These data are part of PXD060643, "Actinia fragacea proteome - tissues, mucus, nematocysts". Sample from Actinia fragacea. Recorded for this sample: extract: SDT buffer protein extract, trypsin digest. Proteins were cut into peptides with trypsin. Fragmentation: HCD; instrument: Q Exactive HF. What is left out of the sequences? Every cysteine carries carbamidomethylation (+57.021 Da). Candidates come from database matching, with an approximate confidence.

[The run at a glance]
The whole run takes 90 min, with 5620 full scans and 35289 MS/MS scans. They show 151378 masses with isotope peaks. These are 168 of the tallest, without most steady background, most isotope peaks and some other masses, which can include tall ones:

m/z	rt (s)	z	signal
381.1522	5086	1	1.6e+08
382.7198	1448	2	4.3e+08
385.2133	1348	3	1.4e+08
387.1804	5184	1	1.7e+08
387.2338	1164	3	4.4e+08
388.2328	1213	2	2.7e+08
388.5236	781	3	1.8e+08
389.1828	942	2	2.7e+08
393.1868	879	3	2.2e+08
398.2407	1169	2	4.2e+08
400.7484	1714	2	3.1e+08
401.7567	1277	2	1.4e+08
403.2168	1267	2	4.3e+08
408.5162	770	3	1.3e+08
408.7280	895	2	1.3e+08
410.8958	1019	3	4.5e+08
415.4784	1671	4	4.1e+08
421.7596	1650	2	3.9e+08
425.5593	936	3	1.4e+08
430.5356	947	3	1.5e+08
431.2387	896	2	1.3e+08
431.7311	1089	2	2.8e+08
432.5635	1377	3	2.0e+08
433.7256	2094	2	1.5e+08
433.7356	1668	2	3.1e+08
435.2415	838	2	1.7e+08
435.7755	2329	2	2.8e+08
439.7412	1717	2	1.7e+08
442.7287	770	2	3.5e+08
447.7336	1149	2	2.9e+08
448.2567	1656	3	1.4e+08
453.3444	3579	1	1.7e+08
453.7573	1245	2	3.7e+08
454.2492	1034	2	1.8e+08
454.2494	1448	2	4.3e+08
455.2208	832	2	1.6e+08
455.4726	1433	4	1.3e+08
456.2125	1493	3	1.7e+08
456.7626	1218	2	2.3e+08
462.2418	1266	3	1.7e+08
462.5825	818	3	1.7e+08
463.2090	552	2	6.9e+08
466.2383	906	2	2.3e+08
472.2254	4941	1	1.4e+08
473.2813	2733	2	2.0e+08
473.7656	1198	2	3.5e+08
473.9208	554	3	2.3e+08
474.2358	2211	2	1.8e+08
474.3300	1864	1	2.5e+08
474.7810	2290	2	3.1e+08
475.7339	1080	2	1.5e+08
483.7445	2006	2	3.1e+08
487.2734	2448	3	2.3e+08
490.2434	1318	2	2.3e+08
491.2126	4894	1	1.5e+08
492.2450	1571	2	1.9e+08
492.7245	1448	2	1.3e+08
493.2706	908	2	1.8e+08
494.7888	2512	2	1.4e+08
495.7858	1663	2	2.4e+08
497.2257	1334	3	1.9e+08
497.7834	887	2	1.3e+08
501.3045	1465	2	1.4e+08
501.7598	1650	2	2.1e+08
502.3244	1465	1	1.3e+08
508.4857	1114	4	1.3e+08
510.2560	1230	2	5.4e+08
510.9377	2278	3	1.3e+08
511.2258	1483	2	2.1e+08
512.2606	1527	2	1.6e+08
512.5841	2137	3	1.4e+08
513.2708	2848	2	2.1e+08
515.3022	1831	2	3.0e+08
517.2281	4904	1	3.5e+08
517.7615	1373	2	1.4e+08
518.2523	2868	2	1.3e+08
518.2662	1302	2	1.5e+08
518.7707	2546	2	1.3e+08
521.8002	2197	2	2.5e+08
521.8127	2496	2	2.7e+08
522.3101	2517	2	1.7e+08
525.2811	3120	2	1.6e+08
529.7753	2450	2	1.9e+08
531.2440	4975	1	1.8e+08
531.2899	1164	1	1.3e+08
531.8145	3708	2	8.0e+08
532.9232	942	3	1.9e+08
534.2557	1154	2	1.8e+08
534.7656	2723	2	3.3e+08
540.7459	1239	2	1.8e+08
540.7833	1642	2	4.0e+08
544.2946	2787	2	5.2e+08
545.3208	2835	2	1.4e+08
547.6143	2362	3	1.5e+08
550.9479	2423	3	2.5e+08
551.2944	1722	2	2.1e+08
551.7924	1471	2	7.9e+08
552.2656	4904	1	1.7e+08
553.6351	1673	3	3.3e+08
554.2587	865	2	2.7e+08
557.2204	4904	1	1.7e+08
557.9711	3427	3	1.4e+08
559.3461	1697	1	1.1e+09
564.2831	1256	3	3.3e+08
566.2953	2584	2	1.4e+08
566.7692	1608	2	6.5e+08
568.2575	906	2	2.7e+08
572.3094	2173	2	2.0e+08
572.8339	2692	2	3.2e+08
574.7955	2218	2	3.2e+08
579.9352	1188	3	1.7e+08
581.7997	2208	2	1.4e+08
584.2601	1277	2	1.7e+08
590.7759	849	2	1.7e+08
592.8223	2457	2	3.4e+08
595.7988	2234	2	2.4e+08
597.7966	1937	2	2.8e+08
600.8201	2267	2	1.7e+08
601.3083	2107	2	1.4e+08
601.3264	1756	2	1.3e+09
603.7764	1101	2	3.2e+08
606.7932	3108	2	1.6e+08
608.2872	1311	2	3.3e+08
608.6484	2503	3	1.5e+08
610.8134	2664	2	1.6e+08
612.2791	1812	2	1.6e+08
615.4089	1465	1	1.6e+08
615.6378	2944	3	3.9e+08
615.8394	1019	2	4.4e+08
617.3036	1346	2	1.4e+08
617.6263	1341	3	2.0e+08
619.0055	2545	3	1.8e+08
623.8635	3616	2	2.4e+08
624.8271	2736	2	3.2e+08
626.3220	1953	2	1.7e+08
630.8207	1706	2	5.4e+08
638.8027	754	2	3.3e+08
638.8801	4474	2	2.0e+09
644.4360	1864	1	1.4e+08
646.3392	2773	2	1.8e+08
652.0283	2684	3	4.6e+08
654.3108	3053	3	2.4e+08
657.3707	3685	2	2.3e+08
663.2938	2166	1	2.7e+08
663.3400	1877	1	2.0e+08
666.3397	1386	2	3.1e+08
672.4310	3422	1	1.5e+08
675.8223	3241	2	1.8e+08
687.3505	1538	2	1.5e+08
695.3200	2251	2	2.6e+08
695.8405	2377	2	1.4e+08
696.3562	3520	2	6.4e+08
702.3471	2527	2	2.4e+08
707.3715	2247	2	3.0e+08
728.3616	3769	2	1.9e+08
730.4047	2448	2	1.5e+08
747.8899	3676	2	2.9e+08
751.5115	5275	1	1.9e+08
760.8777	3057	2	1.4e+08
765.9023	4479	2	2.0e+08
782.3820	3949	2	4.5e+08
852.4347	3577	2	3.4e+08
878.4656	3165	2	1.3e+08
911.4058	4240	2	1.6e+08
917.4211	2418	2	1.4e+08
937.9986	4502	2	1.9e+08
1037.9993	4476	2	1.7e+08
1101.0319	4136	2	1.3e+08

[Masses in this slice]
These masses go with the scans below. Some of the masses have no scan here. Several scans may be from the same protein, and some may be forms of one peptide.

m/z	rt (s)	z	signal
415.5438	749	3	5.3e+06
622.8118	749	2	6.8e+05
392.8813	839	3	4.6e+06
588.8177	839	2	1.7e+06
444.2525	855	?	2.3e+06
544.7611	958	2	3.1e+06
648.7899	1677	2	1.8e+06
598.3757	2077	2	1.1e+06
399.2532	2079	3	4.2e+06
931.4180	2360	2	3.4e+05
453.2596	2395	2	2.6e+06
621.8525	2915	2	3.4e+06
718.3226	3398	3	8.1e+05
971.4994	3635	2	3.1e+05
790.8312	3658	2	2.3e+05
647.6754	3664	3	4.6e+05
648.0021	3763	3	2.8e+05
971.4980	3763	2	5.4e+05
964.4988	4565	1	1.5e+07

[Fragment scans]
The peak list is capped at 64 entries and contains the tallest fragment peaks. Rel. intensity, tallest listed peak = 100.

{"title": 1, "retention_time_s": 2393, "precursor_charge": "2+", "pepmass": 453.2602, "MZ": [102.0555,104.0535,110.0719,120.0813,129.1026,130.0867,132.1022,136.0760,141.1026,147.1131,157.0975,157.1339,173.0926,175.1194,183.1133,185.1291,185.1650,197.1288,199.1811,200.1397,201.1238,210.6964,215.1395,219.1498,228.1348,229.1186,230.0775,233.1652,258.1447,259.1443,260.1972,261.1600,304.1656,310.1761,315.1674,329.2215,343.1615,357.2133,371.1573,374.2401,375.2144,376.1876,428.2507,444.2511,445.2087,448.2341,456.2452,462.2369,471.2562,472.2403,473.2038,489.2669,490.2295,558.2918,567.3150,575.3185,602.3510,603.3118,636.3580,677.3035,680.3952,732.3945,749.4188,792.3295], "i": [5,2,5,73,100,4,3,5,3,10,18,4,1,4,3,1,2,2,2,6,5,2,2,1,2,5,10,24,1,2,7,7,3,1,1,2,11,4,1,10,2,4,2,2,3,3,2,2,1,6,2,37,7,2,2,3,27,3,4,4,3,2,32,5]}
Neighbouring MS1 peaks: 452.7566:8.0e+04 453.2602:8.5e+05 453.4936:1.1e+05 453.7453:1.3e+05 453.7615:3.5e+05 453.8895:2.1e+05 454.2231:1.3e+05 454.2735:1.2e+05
Assignment: GVFIDNLK [high]
From: Endothelin-converting enzyme homolog isoform X1 (LOC116305239, A0A6P8IYD3, Actinia tenebrosa)
Explained peaks: 147.1131 is y1; 260.1972 is y2; 374.2401 is y3; 489.2669 is y4; 602.3510 is y5; 749.4188 is y6; 375.2144 is y6++; 157.0975 is b2; 304.1656 is b3; 130.0867 is y1-NH3; 357.2133 is y3-NH3; 471.2562 is y4-H2O; 472.2403 is y4-NH3; 732.3945 is y6-NH3; 129.1026 is a2; 444.2511 is precursor-H2O++; 200.1397 is int NL-CO; 201.1238 is int ID-CO; 228.1348 is int NL; 229.1186 is int ID; 230.0775 is int DN; 233.1652 is int FI-CO; 261.1600 is int FI; 343.1615 is int IDN; 376.1876 is int FID; 456.2452 is int IDNL; 490.2295 is int FIDN; 120.0813 is imm. F

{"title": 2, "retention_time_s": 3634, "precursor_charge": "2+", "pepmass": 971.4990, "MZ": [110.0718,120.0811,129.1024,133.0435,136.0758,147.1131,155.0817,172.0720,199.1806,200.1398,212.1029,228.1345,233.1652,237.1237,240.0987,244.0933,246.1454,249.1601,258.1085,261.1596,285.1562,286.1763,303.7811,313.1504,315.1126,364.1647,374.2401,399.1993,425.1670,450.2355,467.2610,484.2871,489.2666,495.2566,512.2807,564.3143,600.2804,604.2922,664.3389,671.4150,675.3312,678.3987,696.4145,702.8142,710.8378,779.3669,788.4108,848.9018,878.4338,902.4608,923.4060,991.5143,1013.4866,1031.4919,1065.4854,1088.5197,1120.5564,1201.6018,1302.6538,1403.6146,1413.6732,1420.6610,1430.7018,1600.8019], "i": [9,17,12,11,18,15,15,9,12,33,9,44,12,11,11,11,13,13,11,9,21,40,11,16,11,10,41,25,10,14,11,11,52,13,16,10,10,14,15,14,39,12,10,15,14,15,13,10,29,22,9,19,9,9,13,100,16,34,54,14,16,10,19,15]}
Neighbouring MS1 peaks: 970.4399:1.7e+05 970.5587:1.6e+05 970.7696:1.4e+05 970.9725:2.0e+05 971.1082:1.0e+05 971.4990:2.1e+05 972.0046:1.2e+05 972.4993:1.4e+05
Assignment: NLNGLQTLGENIADN[+0.9840]GGIK [high]
From: Endothelin-converting enzyme homolog isoform X1 (LOC116305239, A0A6P8IYD3, Actinia tenebrosa)
Explained peaks: 147.1131 is y1; 374.2401 is y4; 489.2666 is y5; 604.2922 is y6; 675.3312 is y7; 788.4108 is y8; 902.4608 is y9; 1031.4919 is y10; 1088.5197 is y11; 1201.6018 is y12; 1302.6538 is y13; 1430.7018 is y14; 1600.8019 is y16; 228.1345 is b2; 399.1993 is b4; 512.2807 is b5; 129.1024 is y1-H2O; 1013.4866 is y10-H2O; 1413.6732 is y14-NH3; 495.2566 is b5-NH3; 200.1398 is a2; 484.2871 is a5; 172.0720 is int NG; 244.0933 is int EN; 285.1562 is int LNG

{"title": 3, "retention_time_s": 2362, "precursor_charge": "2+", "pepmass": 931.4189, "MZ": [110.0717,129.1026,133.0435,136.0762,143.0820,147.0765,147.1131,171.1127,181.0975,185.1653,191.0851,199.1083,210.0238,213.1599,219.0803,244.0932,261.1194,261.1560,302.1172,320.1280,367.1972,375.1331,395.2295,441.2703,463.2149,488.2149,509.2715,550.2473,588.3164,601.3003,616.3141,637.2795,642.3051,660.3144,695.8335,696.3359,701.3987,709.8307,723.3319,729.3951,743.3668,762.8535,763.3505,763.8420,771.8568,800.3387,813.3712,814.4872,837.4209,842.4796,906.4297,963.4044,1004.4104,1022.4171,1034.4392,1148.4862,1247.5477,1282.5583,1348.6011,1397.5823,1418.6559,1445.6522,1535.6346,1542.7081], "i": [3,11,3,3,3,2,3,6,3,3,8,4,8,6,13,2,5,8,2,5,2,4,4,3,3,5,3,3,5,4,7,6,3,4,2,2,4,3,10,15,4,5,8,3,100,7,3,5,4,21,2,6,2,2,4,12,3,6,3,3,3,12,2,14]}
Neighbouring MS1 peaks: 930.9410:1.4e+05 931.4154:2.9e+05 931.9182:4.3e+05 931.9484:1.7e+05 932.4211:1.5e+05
Assignment: SMTPPTVNAYYSSSDNK [high]
From: Endothelin-converting enzyme homolog isoform X1 (LOC116305239, A0A6P8IYD3, Actinia tenebrosa)
Explained peaks: 147.1131 is y1; 261.1560 is y2; 463.2149 is y4; 550.2473 is y5; 637.2795 is y6; 800.3387 is y7; 963.4044 is y8; 1034.4392 is y9; 1148.4862 is y10; 1247.5477 is y11; 1348.6011 is y12; 1445.6522 is y13; 723.3319 is y13++; 1542.7081 is y14; 771.8568 is y14++; 219.0803 is b2; 320.1280 is b3; 129.1026 is y1-H2O; 762.8535 is y14-H2O++; 763.3505 is y14-NH3++; 813.3712 is y15-H2O++; 302.1172 is b3-H2O; 696.3359 is b7-H2O; 191.0851 is a2; 171.1127 is int TP-CO; 181.0975 is int TP-H2O; 199.1083 is int TP; 395.2295 is int PPTV; 509.2715 is int PPTVN; 136.0762 is imm. Y

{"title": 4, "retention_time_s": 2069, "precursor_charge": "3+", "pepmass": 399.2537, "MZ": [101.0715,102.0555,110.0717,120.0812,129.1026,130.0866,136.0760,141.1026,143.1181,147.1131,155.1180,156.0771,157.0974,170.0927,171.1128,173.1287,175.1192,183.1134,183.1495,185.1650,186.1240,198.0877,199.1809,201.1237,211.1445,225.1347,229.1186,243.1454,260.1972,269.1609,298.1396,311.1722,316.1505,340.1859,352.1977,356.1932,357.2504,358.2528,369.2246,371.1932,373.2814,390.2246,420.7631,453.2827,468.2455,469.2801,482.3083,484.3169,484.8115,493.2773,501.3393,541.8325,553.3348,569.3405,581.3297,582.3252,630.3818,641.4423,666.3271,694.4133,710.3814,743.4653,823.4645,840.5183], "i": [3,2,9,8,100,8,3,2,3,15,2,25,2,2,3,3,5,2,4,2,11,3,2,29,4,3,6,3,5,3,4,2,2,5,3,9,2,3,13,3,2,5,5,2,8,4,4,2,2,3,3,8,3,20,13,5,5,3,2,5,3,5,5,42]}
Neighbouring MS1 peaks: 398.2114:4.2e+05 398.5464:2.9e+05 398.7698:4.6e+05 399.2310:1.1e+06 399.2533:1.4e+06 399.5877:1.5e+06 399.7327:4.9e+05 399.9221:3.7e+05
Assignment: LGGKPLEQLIK [high]
From: Endothelin-converting enzyme homolog isoform X1 (LOC116305239, A0A6P8IYD3, Actinia tenebrosa)
Explained peaks: 147.1131 is y1; 260.1972 is y2; 373.2814 is y3; 501.3393 is y4; 630.3818 is y5; 743.4653 is y6; 840.5183 is y7; 420.7631 is y7++; 484.8115 is y8++; 541.8325 is y10++; 171.1128 is b2; 453.2827 is b5; 823.4645 is b8; 129.1026 is y1-H2O; 130.0866 is y1-NH3; 484.3169 is y4-NH3; 143.1181 is a2; 243.1454 is int GGK; 340.1859 is int PLE; 371.1932 is int LEQ; 468.2455 is int PLEQ; 581.3297 is int PLEQL; 694.4133 is int PLEQLI; 101.0715 is imm. Q; 102.0555 is imm. E

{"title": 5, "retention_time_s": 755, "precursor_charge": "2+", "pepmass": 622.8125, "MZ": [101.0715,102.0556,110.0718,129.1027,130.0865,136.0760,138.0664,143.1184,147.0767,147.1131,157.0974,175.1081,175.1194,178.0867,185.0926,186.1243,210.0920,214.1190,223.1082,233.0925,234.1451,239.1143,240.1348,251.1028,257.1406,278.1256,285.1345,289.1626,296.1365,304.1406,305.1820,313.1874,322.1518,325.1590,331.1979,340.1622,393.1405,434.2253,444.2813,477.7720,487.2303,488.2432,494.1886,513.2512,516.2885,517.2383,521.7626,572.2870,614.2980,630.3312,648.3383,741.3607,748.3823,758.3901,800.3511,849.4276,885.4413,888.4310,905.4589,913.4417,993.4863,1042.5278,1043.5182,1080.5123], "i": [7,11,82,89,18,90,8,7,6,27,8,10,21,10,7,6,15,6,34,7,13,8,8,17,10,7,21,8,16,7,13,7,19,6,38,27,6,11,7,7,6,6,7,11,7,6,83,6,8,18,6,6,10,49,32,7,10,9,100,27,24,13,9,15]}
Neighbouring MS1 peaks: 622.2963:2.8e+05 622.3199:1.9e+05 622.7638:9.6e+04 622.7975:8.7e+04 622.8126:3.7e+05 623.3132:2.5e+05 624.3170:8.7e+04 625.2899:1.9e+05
Assignment: TTHFQNNLNR [high]
From: Endothelin-converting enzyme homolog isoform X1 (LOC116305239, A0A6P8IYD3, Actinia tenebrosa)
Explained peaks: 175.1194 is y1; 289.1626 is y2; 516.2885 is y4; 630.3312 is y5; 758.3901 is y6; 905.4589 is y7; 1042.5278 is y8; 521.7626 is y8++; 572.2870 is y9++; 340.1622 is b3; 487.2303 is b4; 741.3607 is y6-NH3; 888.4310 is y7-NH3; 513.2512 is y8-NH3++; 185.0926 is b2-H2O; 322.1518 is b3-H2O; 175.1081 is a2; 614.2980 is precursor-NH3++; 239.1143 is int TH; 257.1406 is int HF-CO; 285.1345 is int HF; 101.0715 is imm. Q; 110.0718 is imm. H

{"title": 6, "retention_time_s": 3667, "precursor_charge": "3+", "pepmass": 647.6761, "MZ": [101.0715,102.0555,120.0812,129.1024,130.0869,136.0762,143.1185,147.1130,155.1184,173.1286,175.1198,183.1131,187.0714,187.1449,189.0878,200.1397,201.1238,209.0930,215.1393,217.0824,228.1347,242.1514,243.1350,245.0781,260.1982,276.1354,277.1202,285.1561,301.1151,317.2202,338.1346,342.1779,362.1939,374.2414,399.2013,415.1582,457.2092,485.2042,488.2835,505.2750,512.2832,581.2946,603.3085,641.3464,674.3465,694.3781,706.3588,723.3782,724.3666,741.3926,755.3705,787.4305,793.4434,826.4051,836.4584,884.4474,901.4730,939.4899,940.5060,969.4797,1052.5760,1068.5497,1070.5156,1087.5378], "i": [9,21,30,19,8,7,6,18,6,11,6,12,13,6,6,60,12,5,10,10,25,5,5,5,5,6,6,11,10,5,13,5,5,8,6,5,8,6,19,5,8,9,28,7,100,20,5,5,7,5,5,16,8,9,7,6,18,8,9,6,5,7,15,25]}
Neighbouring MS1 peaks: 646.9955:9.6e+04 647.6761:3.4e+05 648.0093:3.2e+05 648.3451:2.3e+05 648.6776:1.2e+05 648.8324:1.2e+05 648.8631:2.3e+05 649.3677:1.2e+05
Against scan 2, this peptide measures about 0.98 Da lighter. Shared peaks include scan 2's b2, b4, b5, y1 and y4. Moved by the same mass: scan 2's y5 to 488.2835, y6 to 603.3085, y7 to 674.3465, y8 to 787.4305, y9 to 901.4730.
Assignment: NLNGLQTLGENIADNGGIK [high]
From: Endothelin-converting enzyme homolog isoform X1 (LOC116305239, A0A6P8IYD3, Actinia tenebrosa)
Explained peaks: 147.1130 is y1; 260.1982 is y2; 317.2202 is y3; 374.2414 is y4; 488.2835 is y5; 603.3085 is y6; 674.3465 is y7; 787.4305 is y8; 901.4730 is y9; 1087.5378 is y11; 228.1347 is b2; 342.1779 is b3; 399.2013 is b4; 512.2832 is b5; 741.3926 is b7; 129.1024 is y1-H2O; 130.0869 is y1-NH3; 884.4474 is y9-NH3; 1070.5156 is y11-NH3; 706.3588 is y14-H2O++; 723.3782 is b7-H2O; 724.3666 is b7-NH3; 836.4584 is b8-H2O; 200.1397 is a2; 187.0714 is int GE; 187.1449 is int TL-CO; 215.1393 is int TL; 242.1514 is int LQ; 285.1561 is int LNG; 301.1151 is int GEN; 101.0715 is imm. Q; 102.0555 is imm. E

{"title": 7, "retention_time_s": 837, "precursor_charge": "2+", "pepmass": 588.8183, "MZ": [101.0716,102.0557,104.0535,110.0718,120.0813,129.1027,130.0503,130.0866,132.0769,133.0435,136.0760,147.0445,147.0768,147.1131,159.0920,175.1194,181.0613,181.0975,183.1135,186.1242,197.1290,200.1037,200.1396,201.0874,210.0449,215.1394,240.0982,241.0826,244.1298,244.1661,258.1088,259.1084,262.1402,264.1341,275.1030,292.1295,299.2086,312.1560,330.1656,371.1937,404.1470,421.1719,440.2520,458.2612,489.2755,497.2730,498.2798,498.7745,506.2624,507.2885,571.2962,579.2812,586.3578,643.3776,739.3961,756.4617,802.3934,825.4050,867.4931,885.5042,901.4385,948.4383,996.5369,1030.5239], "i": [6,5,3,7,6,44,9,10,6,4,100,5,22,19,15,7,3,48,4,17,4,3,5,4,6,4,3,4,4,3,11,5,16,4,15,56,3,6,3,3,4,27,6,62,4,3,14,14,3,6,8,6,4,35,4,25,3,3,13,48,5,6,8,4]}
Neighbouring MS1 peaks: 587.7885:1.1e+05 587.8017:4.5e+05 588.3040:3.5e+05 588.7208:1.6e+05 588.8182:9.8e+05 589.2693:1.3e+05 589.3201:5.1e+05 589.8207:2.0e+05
Assignment: YQEIGKPVDK [high]
From: Endothelin-converting enzyme homolog isoform X1 (LOC116305239, A0A6P8IYD3, Actinia tenebrosa)
Explained peaks: 147.1131 is y1; 262.1402 is y2; 458.2612 is y4; 586.3578 is y5; 643.3776 is y6; 756.4617 is y7; 885.5042 is y8; 507.2885 is y9++; 292.1295 is b2; 421.1719 is b3; 1030.5239 is b9; 129.1027 is y1-H2O; 130.0866 is y1-NH3; 244.1298 is y2-H2O; 440.2520 is y4-H2O; 867.4931 is y8-H2O; 996.5369 is y9-NH3; 498.2798 is y9-H2O++; 498.7745 is y9-NH3++; 275.1030 is b2-NH3; 404.1470 is b3-NH3; 264.1341 is a2; 186.1242 is int GK; 197.1290 is int PV; 240.0982 is int QE-H2O; 258.1088 is int QE; 299.2086 is int IGK; 312.1560 is int PVD; 371.1937 is int QEI; 101.0716 is imm. Q; 102.0557 is imm. E; 136.0760 is imm. Y

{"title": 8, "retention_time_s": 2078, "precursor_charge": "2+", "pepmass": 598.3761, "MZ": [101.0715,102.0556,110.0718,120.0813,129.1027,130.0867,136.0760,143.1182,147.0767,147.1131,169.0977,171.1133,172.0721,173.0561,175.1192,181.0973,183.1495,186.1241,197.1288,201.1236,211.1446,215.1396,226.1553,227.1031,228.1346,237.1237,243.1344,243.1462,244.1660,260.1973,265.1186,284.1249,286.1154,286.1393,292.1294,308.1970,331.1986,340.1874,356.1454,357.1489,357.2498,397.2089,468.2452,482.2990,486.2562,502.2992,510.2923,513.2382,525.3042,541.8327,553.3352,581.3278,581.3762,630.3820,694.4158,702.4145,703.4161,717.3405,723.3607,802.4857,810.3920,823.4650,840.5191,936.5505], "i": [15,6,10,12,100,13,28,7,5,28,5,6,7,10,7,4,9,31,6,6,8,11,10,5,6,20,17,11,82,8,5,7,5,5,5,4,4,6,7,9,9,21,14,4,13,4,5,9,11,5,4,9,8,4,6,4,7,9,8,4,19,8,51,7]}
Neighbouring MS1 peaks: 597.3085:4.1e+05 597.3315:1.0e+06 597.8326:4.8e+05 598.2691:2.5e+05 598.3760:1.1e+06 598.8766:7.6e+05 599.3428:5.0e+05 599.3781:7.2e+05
Same neutral mass as scan 4, at another charge and at about the same time. Shared peaks include that scan's b2, b8, y1, y2, y5, y7 and y10++.
Assignment: LGGKPLEQLIK [high]
From: Endothelin-converting enzyme homolog isoform X1 (LOC116305239, A0A6P8IYD3, Actinia tenebrosa)
Explained peaks: 147.1131 is y1; 260.1973 is y2; 630.3820 is y5; 840.5191 is y7; 541.8327 is y10++; 171.1133 is b2; 228.1346 is b3; 823.4650 is b8; 936.5505 is b9; 129.1027 is y1-H2O; 130.0867 is y1-NH3; 143.1182 is a2; 101.0715 is imm. Q; 102.0556 is imm. E

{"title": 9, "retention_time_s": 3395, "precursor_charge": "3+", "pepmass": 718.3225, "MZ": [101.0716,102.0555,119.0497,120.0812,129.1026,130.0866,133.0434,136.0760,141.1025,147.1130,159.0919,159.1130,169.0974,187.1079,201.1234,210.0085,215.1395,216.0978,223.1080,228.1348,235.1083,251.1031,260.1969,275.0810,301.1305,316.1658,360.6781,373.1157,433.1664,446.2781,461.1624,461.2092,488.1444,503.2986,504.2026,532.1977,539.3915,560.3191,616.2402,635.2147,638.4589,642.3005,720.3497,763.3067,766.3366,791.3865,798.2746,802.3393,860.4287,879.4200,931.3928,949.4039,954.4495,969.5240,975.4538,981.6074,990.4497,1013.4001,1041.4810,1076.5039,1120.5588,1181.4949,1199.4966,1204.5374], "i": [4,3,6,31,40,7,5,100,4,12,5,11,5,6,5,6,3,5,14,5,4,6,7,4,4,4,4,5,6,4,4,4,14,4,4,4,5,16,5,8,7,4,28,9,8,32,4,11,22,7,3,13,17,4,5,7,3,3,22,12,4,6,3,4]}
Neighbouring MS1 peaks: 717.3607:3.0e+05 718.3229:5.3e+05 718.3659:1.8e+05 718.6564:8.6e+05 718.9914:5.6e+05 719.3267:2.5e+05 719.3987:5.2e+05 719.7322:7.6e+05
Assignment: SVKPCDDFYSYACGGWIK [high]
From: Endothelin-converting enzyme homolog isoform X1 (LOC116305239, A0A6P8IYD3, Actinia tenebrosa)
Explained peaks: 147.1130 is y1; 260.1969 is y2; 446.2781 is y3; 503.2986 is y4; 560.3191 is y5; 720.3497 is y6; 360.6781 is y6++; 791.3865 is y7; 954.4495 is y8; 1041.4810 is y9; 1204.5374 is y10; 187.1079 is b2; 802.3393 is b7; 949.4039 is b8; 1199.4966 is b10; 129.1026 is y1-H2O; 130.0866 is y1-NH3; 169.0974 is b2-H2O; 931.3928 is b8-H2O; 1181.4949 is b10-H2O; 159.1130 is a2; 223.1080 is int YS-CO; 235.1083 is int YA; 251.1031 is int YS; 275.0810 is int CGG; 301.1305 is int GGW; 373.1157 is int PCD; 461.1624 is int CGGW; 488.1444 is int PCDD; 635.2147 is int PCDDF; 798.2746 is int PCDDFY; 120.0812 is imm. F; 133.0434 is imm. C(cam); 136.0760 is imm. Y; 159.0919 is imm. W

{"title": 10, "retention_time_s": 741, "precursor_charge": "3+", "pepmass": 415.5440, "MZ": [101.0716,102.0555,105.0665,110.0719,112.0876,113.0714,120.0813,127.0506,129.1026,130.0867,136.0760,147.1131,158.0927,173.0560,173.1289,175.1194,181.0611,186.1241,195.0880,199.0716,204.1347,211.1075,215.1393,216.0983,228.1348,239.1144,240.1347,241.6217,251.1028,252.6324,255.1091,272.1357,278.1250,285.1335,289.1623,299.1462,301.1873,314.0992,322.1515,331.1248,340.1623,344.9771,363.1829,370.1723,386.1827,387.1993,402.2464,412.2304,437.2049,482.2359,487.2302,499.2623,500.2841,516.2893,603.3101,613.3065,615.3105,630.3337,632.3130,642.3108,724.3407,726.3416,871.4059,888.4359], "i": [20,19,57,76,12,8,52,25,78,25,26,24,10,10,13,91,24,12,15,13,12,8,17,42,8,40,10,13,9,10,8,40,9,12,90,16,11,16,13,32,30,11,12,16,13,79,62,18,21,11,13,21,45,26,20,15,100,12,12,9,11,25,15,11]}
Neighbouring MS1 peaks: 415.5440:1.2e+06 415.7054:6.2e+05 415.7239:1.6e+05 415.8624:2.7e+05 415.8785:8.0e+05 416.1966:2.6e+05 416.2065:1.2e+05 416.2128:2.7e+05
The same neutral mass as scan 5, at another charge and at about the same time. Shared peaks include scan 5's b3, b4, y1, y2, y4 and y5.
Assignment: TTHFQNNLNR [high]
From: Endothelin-converting enzyme homolog isoform X1 (LOC116305239, A0A6P8IYD3, Actinia tenebrosa)
Explained peaks: 175.1194 is y1; 289.1623 is y2; 402.2464 is y3; 516.2893 is y4; 630.3337 is y5; 340.1623 is b3; 487.2302 is b4; 158.0927 is y1-NH3; 272.1357 is y2-NH3; 499.2623 is y4-NH3; 613.3065 is y5-NH3; 888.4359 is y7-NH3; 322.1515 is b3-H2O; 299.1462 is b5-H2O++; 386.1827 is int THF; 101.0716 is imm. Q; 110.0719 is imm. H; 112.0876 is imm. R-NH3; 120.0813 is imm. F

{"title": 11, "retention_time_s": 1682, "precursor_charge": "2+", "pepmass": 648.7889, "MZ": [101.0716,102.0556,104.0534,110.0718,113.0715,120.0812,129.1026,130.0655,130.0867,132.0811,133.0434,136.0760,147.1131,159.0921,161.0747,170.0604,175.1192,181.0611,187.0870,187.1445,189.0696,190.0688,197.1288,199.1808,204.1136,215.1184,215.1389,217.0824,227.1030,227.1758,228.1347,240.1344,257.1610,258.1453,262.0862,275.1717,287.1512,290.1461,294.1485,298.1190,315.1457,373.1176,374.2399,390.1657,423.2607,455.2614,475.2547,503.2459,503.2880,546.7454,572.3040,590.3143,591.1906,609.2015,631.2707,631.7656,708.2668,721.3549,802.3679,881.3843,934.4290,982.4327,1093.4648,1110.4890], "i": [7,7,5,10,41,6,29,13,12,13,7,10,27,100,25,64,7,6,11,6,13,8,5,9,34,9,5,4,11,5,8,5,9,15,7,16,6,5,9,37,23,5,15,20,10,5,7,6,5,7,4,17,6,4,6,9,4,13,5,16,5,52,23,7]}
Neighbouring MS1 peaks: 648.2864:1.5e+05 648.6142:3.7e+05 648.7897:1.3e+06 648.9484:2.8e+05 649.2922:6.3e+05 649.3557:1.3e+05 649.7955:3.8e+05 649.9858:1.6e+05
Assignment: WQTCMSEVQK [high]
From: Endothelin-converting enzyme homolog isoform X1 (LOC116305239, A0A6P8IYD3, Actinia tenebrosa)
Explained peaks: 147.1131 is y1; 275.1717 is y2; 374.2399 is y3; 590.3143 is y5; 721.3549 is y6; 881.3843 is y7; 982.4327 is y8; 1110.4890 is y9; 315.1457 is b2; 129.1026 is y1-H2O; 130.0867 is y1-NH3; 257.1610 is y2-H2O; 258.1453 is y2-NH3; 572.3040 is y5-H2O; 1093.4648 is y9-NH3; 546.7454 is y9-H2O++; 298.1190 is b2-NH3; 287.1512 is a2; 217.0824 is int SE; 228.1347 is int VQ; 262.0862 is int TC; 101.0716 is imm. Q; 102.0556 is imm. E; 104.0534 is imm. M; 133.0434 is imm. C(cam); 159.0921 is imm. W

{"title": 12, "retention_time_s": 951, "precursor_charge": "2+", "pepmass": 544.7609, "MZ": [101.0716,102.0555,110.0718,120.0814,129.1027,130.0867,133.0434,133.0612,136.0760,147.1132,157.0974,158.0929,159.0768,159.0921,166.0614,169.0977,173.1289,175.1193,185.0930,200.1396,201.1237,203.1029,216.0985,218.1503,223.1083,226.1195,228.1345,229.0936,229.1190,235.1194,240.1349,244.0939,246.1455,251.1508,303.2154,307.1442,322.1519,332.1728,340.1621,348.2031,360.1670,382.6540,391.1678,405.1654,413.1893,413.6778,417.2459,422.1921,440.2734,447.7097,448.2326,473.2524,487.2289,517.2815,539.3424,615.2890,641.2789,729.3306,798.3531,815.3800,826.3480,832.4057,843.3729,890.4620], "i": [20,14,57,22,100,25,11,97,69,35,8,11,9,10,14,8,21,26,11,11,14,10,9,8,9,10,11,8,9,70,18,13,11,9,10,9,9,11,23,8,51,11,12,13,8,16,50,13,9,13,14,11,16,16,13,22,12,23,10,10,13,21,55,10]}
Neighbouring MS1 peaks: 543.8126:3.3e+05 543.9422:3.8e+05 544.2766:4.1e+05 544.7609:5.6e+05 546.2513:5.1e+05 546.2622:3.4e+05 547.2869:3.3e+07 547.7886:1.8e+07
Compared with scan 10, this peptide measures about 156.10 Da lighter. Shared peaks include that scan's b3 and b4. Moved by the same mass: that scan's y2 to 133.0612 (y1 here), y3 to 246.1455 (y2 here).
Assignment: TTHFQNNLN [high]
From: Endothelin-converting enzyme homolog isoform X1 (LOC116305239, A0A6P8IYD3, Actinia tenebrosa)
Explained peaks: 133.0612 is y1; 246.1455 is y2; 203.1029 is b2; 340.1621 is b3; 487.2289 is b4; 615.2890 is b5; 729.3306 is b6; 843.3729 is b7; 422.1921 is b7++; 228.1345 is y2-H2O; 229.1190 is y2-NH3; 185.0930 is b2-H2O; 322.1519 is b3-H2O; 826.3480 is b7-NH3; 413.1893 is b7-H2O++; 413.6778 is b7-NH3++; 815.3800 is a7; 101.0716 is imm. Q; 110.0718 is imm. H; 120.0814 is imm. F

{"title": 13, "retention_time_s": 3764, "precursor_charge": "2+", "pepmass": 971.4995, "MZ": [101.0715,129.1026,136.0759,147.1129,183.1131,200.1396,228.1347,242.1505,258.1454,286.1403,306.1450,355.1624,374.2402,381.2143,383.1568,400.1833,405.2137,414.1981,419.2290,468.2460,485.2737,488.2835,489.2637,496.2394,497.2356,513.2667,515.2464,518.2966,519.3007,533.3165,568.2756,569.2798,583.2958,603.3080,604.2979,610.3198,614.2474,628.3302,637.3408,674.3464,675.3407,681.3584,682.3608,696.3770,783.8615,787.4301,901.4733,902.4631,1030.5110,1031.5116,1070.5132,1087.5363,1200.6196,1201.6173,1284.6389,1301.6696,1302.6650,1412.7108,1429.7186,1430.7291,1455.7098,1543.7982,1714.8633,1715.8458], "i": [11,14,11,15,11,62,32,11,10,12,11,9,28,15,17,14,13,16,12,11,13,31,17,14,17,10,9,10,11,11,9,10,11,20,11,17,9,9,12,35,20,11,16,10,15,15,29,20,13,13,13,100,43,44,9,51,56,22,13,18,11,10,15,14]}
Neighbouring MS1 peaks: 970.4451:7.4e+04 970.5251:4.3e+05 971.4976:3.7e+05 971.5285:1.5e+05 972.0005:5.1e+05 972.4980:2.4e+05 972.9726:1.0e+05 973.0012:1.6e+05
Same precursor as scan 2, but 2 min later. A modification may sit on another residue here, which would move the fragments between the two sites. Recurring here: scan 2's b2, y1 and y4.
Assignment: NLN[+0.9840]GLQTLGENIADNGGIK [high]
From: Endothelin-converting enzyme homolog isoform X1 (LOC116305239, A0A6P8IYD3, Actinia tenebrosa)
Explained peaks: 147.1129 is y1; 374.2402 is y4; 488.2835 is y5; 603.3080 is y6; 674.3464 is y7; 787.4301 is y8; 901.4733 is y9; 1030.5110 is y10; 1087.5363 is y11; 1200.6196 is y12; 1301.6696 is y13; 1429.7186 is y14; 1714.8633 is y17; 228.1347 is b2; 400.1833 is b4; 513.2667 is b5; 129.1026 is y1-H2O; 1070.5132 is y11-NH3; 1284.6389 is y13-NH3; 1412.7108 is y14-NH3; 383.1568 is b4-NH3; 496.2394 is b5-NH3; 200.1396 is a2; 485.2737 is a5; 242.1505 is int LQ; 286.1403 is int LN[+0.9840]G; 414.1981 is int N[+0.9840]GLQ; 101.0715 is imm. Q; 1031.5116 is y10 iso1; 1201.6173 is y12 iso1; 1302.6650 is y13 iso1; 1430.7291 is y14 iso1

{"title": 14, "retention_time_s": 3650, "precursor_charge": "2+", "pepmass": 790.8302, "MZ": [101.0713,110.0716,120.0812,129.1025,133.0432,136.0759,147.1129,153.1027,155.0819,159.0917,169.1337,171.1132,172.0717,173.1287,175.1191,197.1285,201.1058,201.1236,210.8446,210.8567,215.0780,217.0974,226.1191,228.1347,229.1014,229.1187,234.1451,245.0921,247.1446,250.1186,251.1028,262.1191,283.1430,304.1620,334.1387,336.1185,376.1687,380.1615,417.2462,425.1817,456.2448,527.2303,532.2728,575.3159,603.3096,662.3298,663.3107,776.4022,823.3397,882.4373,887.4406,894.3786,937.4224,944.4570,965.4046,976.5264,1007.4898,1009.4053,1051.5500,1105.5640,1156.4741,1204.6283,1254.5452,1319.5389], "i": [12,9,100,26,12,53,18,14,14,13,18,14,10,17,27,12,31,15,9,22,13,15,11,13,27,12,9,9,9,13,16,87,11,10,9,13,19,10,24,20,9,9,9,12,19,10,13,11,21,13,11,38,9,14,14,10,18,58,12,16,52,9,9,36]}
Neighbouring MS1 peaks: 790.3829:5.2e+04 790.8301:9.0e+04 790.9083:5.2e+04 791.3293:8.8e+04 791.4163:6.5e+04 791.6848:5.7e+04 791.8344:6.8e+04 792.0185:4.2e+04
Assignment: FNYFDACMDIER [high]
From: Endothelin-converting enzyme homolog isoform X1 (LOC116305239, A0A6P8IYD3, Actinia tenebrosa)
Explained peaks: 175.1191 is y1; 304.1620 is y2; 417.2462 is y3; 532.2728 is y4; 663.3107 is y5; 823.3397 is y6; 894.3786 is y7; 1009.4053 is y8; 1156.4741 is y9; 1319.5389 is y10; 262.1191 is b2; 425.1817 is b3; 245.0921 is b2-NH3; 201.1236 is int DI-CO; 229.1187 is int DI; 334.1387 is int FDA; 120.0812 is imm. F; 133.0432 is imm. C(cam); 136.0759 is imm. Y

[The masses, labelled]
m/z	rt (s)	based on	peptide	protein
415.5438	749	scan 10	TTHFQNNLNR	Endothelin-converting enzyme homolog isoform X1 (A0A6P8IYD3)
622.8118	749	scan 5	TTHFQNNLNR	Endothelin-converting enzyme homolog isoform X1 (A0A6P8IYD3)
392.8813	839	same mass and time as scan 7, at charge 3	YQEIGKPVDK	Endothelin-converting enzyme homolog isoform X1 (A0A6P8IYD3)
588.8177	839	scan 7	YQEIGKPVDK	Endothelin-converting enzyme homolog isoform X1 (A0A6P8IYD3)
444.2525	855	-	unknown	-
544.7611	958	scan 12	TTHFQNNLN	Endothelin-converting enzyme homolog isoform X1 (A0A6P8IYD3)
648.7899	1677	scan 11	WQTCMSEVQK	Endothelin-converting enzyme homolog isoform X1 (A0A6P8IYD3)
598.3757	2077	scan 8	LGGKPLEQLIK	Endothelin-converting enzyme homolog isoform X1 (A0A6P8IYD3)
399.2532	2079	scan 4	LGGKPLEQLIK	Endothelin-converting enzyme homolog isoform X1 (A0A6P8IYD3)
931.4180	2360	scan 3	SMTPPTVNAYYSSSDNK	Endothelin-converting enzyme homolog isoform X1 (A0A6P8IYD3)
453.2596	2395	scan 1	GVFIDNLK	Endothelin-converting enzyme homolog isoform X1 (A0A6P8IYD3)
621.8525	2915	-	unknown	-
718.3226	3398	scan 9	SVKPCDDFYSYACGGWIK	Endothelin-converting enzyme homolog isoform X1 (A0A6P8IYD3)
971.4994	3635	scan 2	NLNGLQTLGENIADN[+0.9840]GGIK	Endothelin-converting enzyme homolog isoform X1 (A0A6P8IYD3)
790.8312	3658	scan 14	FNYFDACMDIER	Endothelin-converting enzyme homolog isoform X1 (A0A6P8IYD3)
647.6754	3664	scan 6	NLNGLQTLGENIADNGGIK	Endothelin-converting enzyme homolog isoform X1 (A0A6P8IYD3)
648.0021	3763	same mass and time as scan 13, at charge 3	NLN[+0.9840]GLQTLGENIADNGGIK	Endothelin-converting enzyme homolog isoform X1 (A0A6P8IYD3)
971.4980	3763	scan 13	NLN[+0.9840]GLQTLGENIADNGGIK	Endothelin-converting enzyme homolog isoform X1 (A0A6P8IYD3)
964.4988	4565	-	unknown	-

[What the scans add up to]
- Scans 1, 2, 3, 4, 5, 6, 7, 8, 9, 10, 11, 12, 13 and 14: 10 peptides of Endothelin-converting enzyme homolog isoform X1 (LOC116305239, A0A6P8IYD3, Actinia tenebrosa). These scans cover residues 127-144, 192-203, 207-217, 449-458, 490-497, 545-554, 563-572, 576-592 and 675-693 of its 788 residues.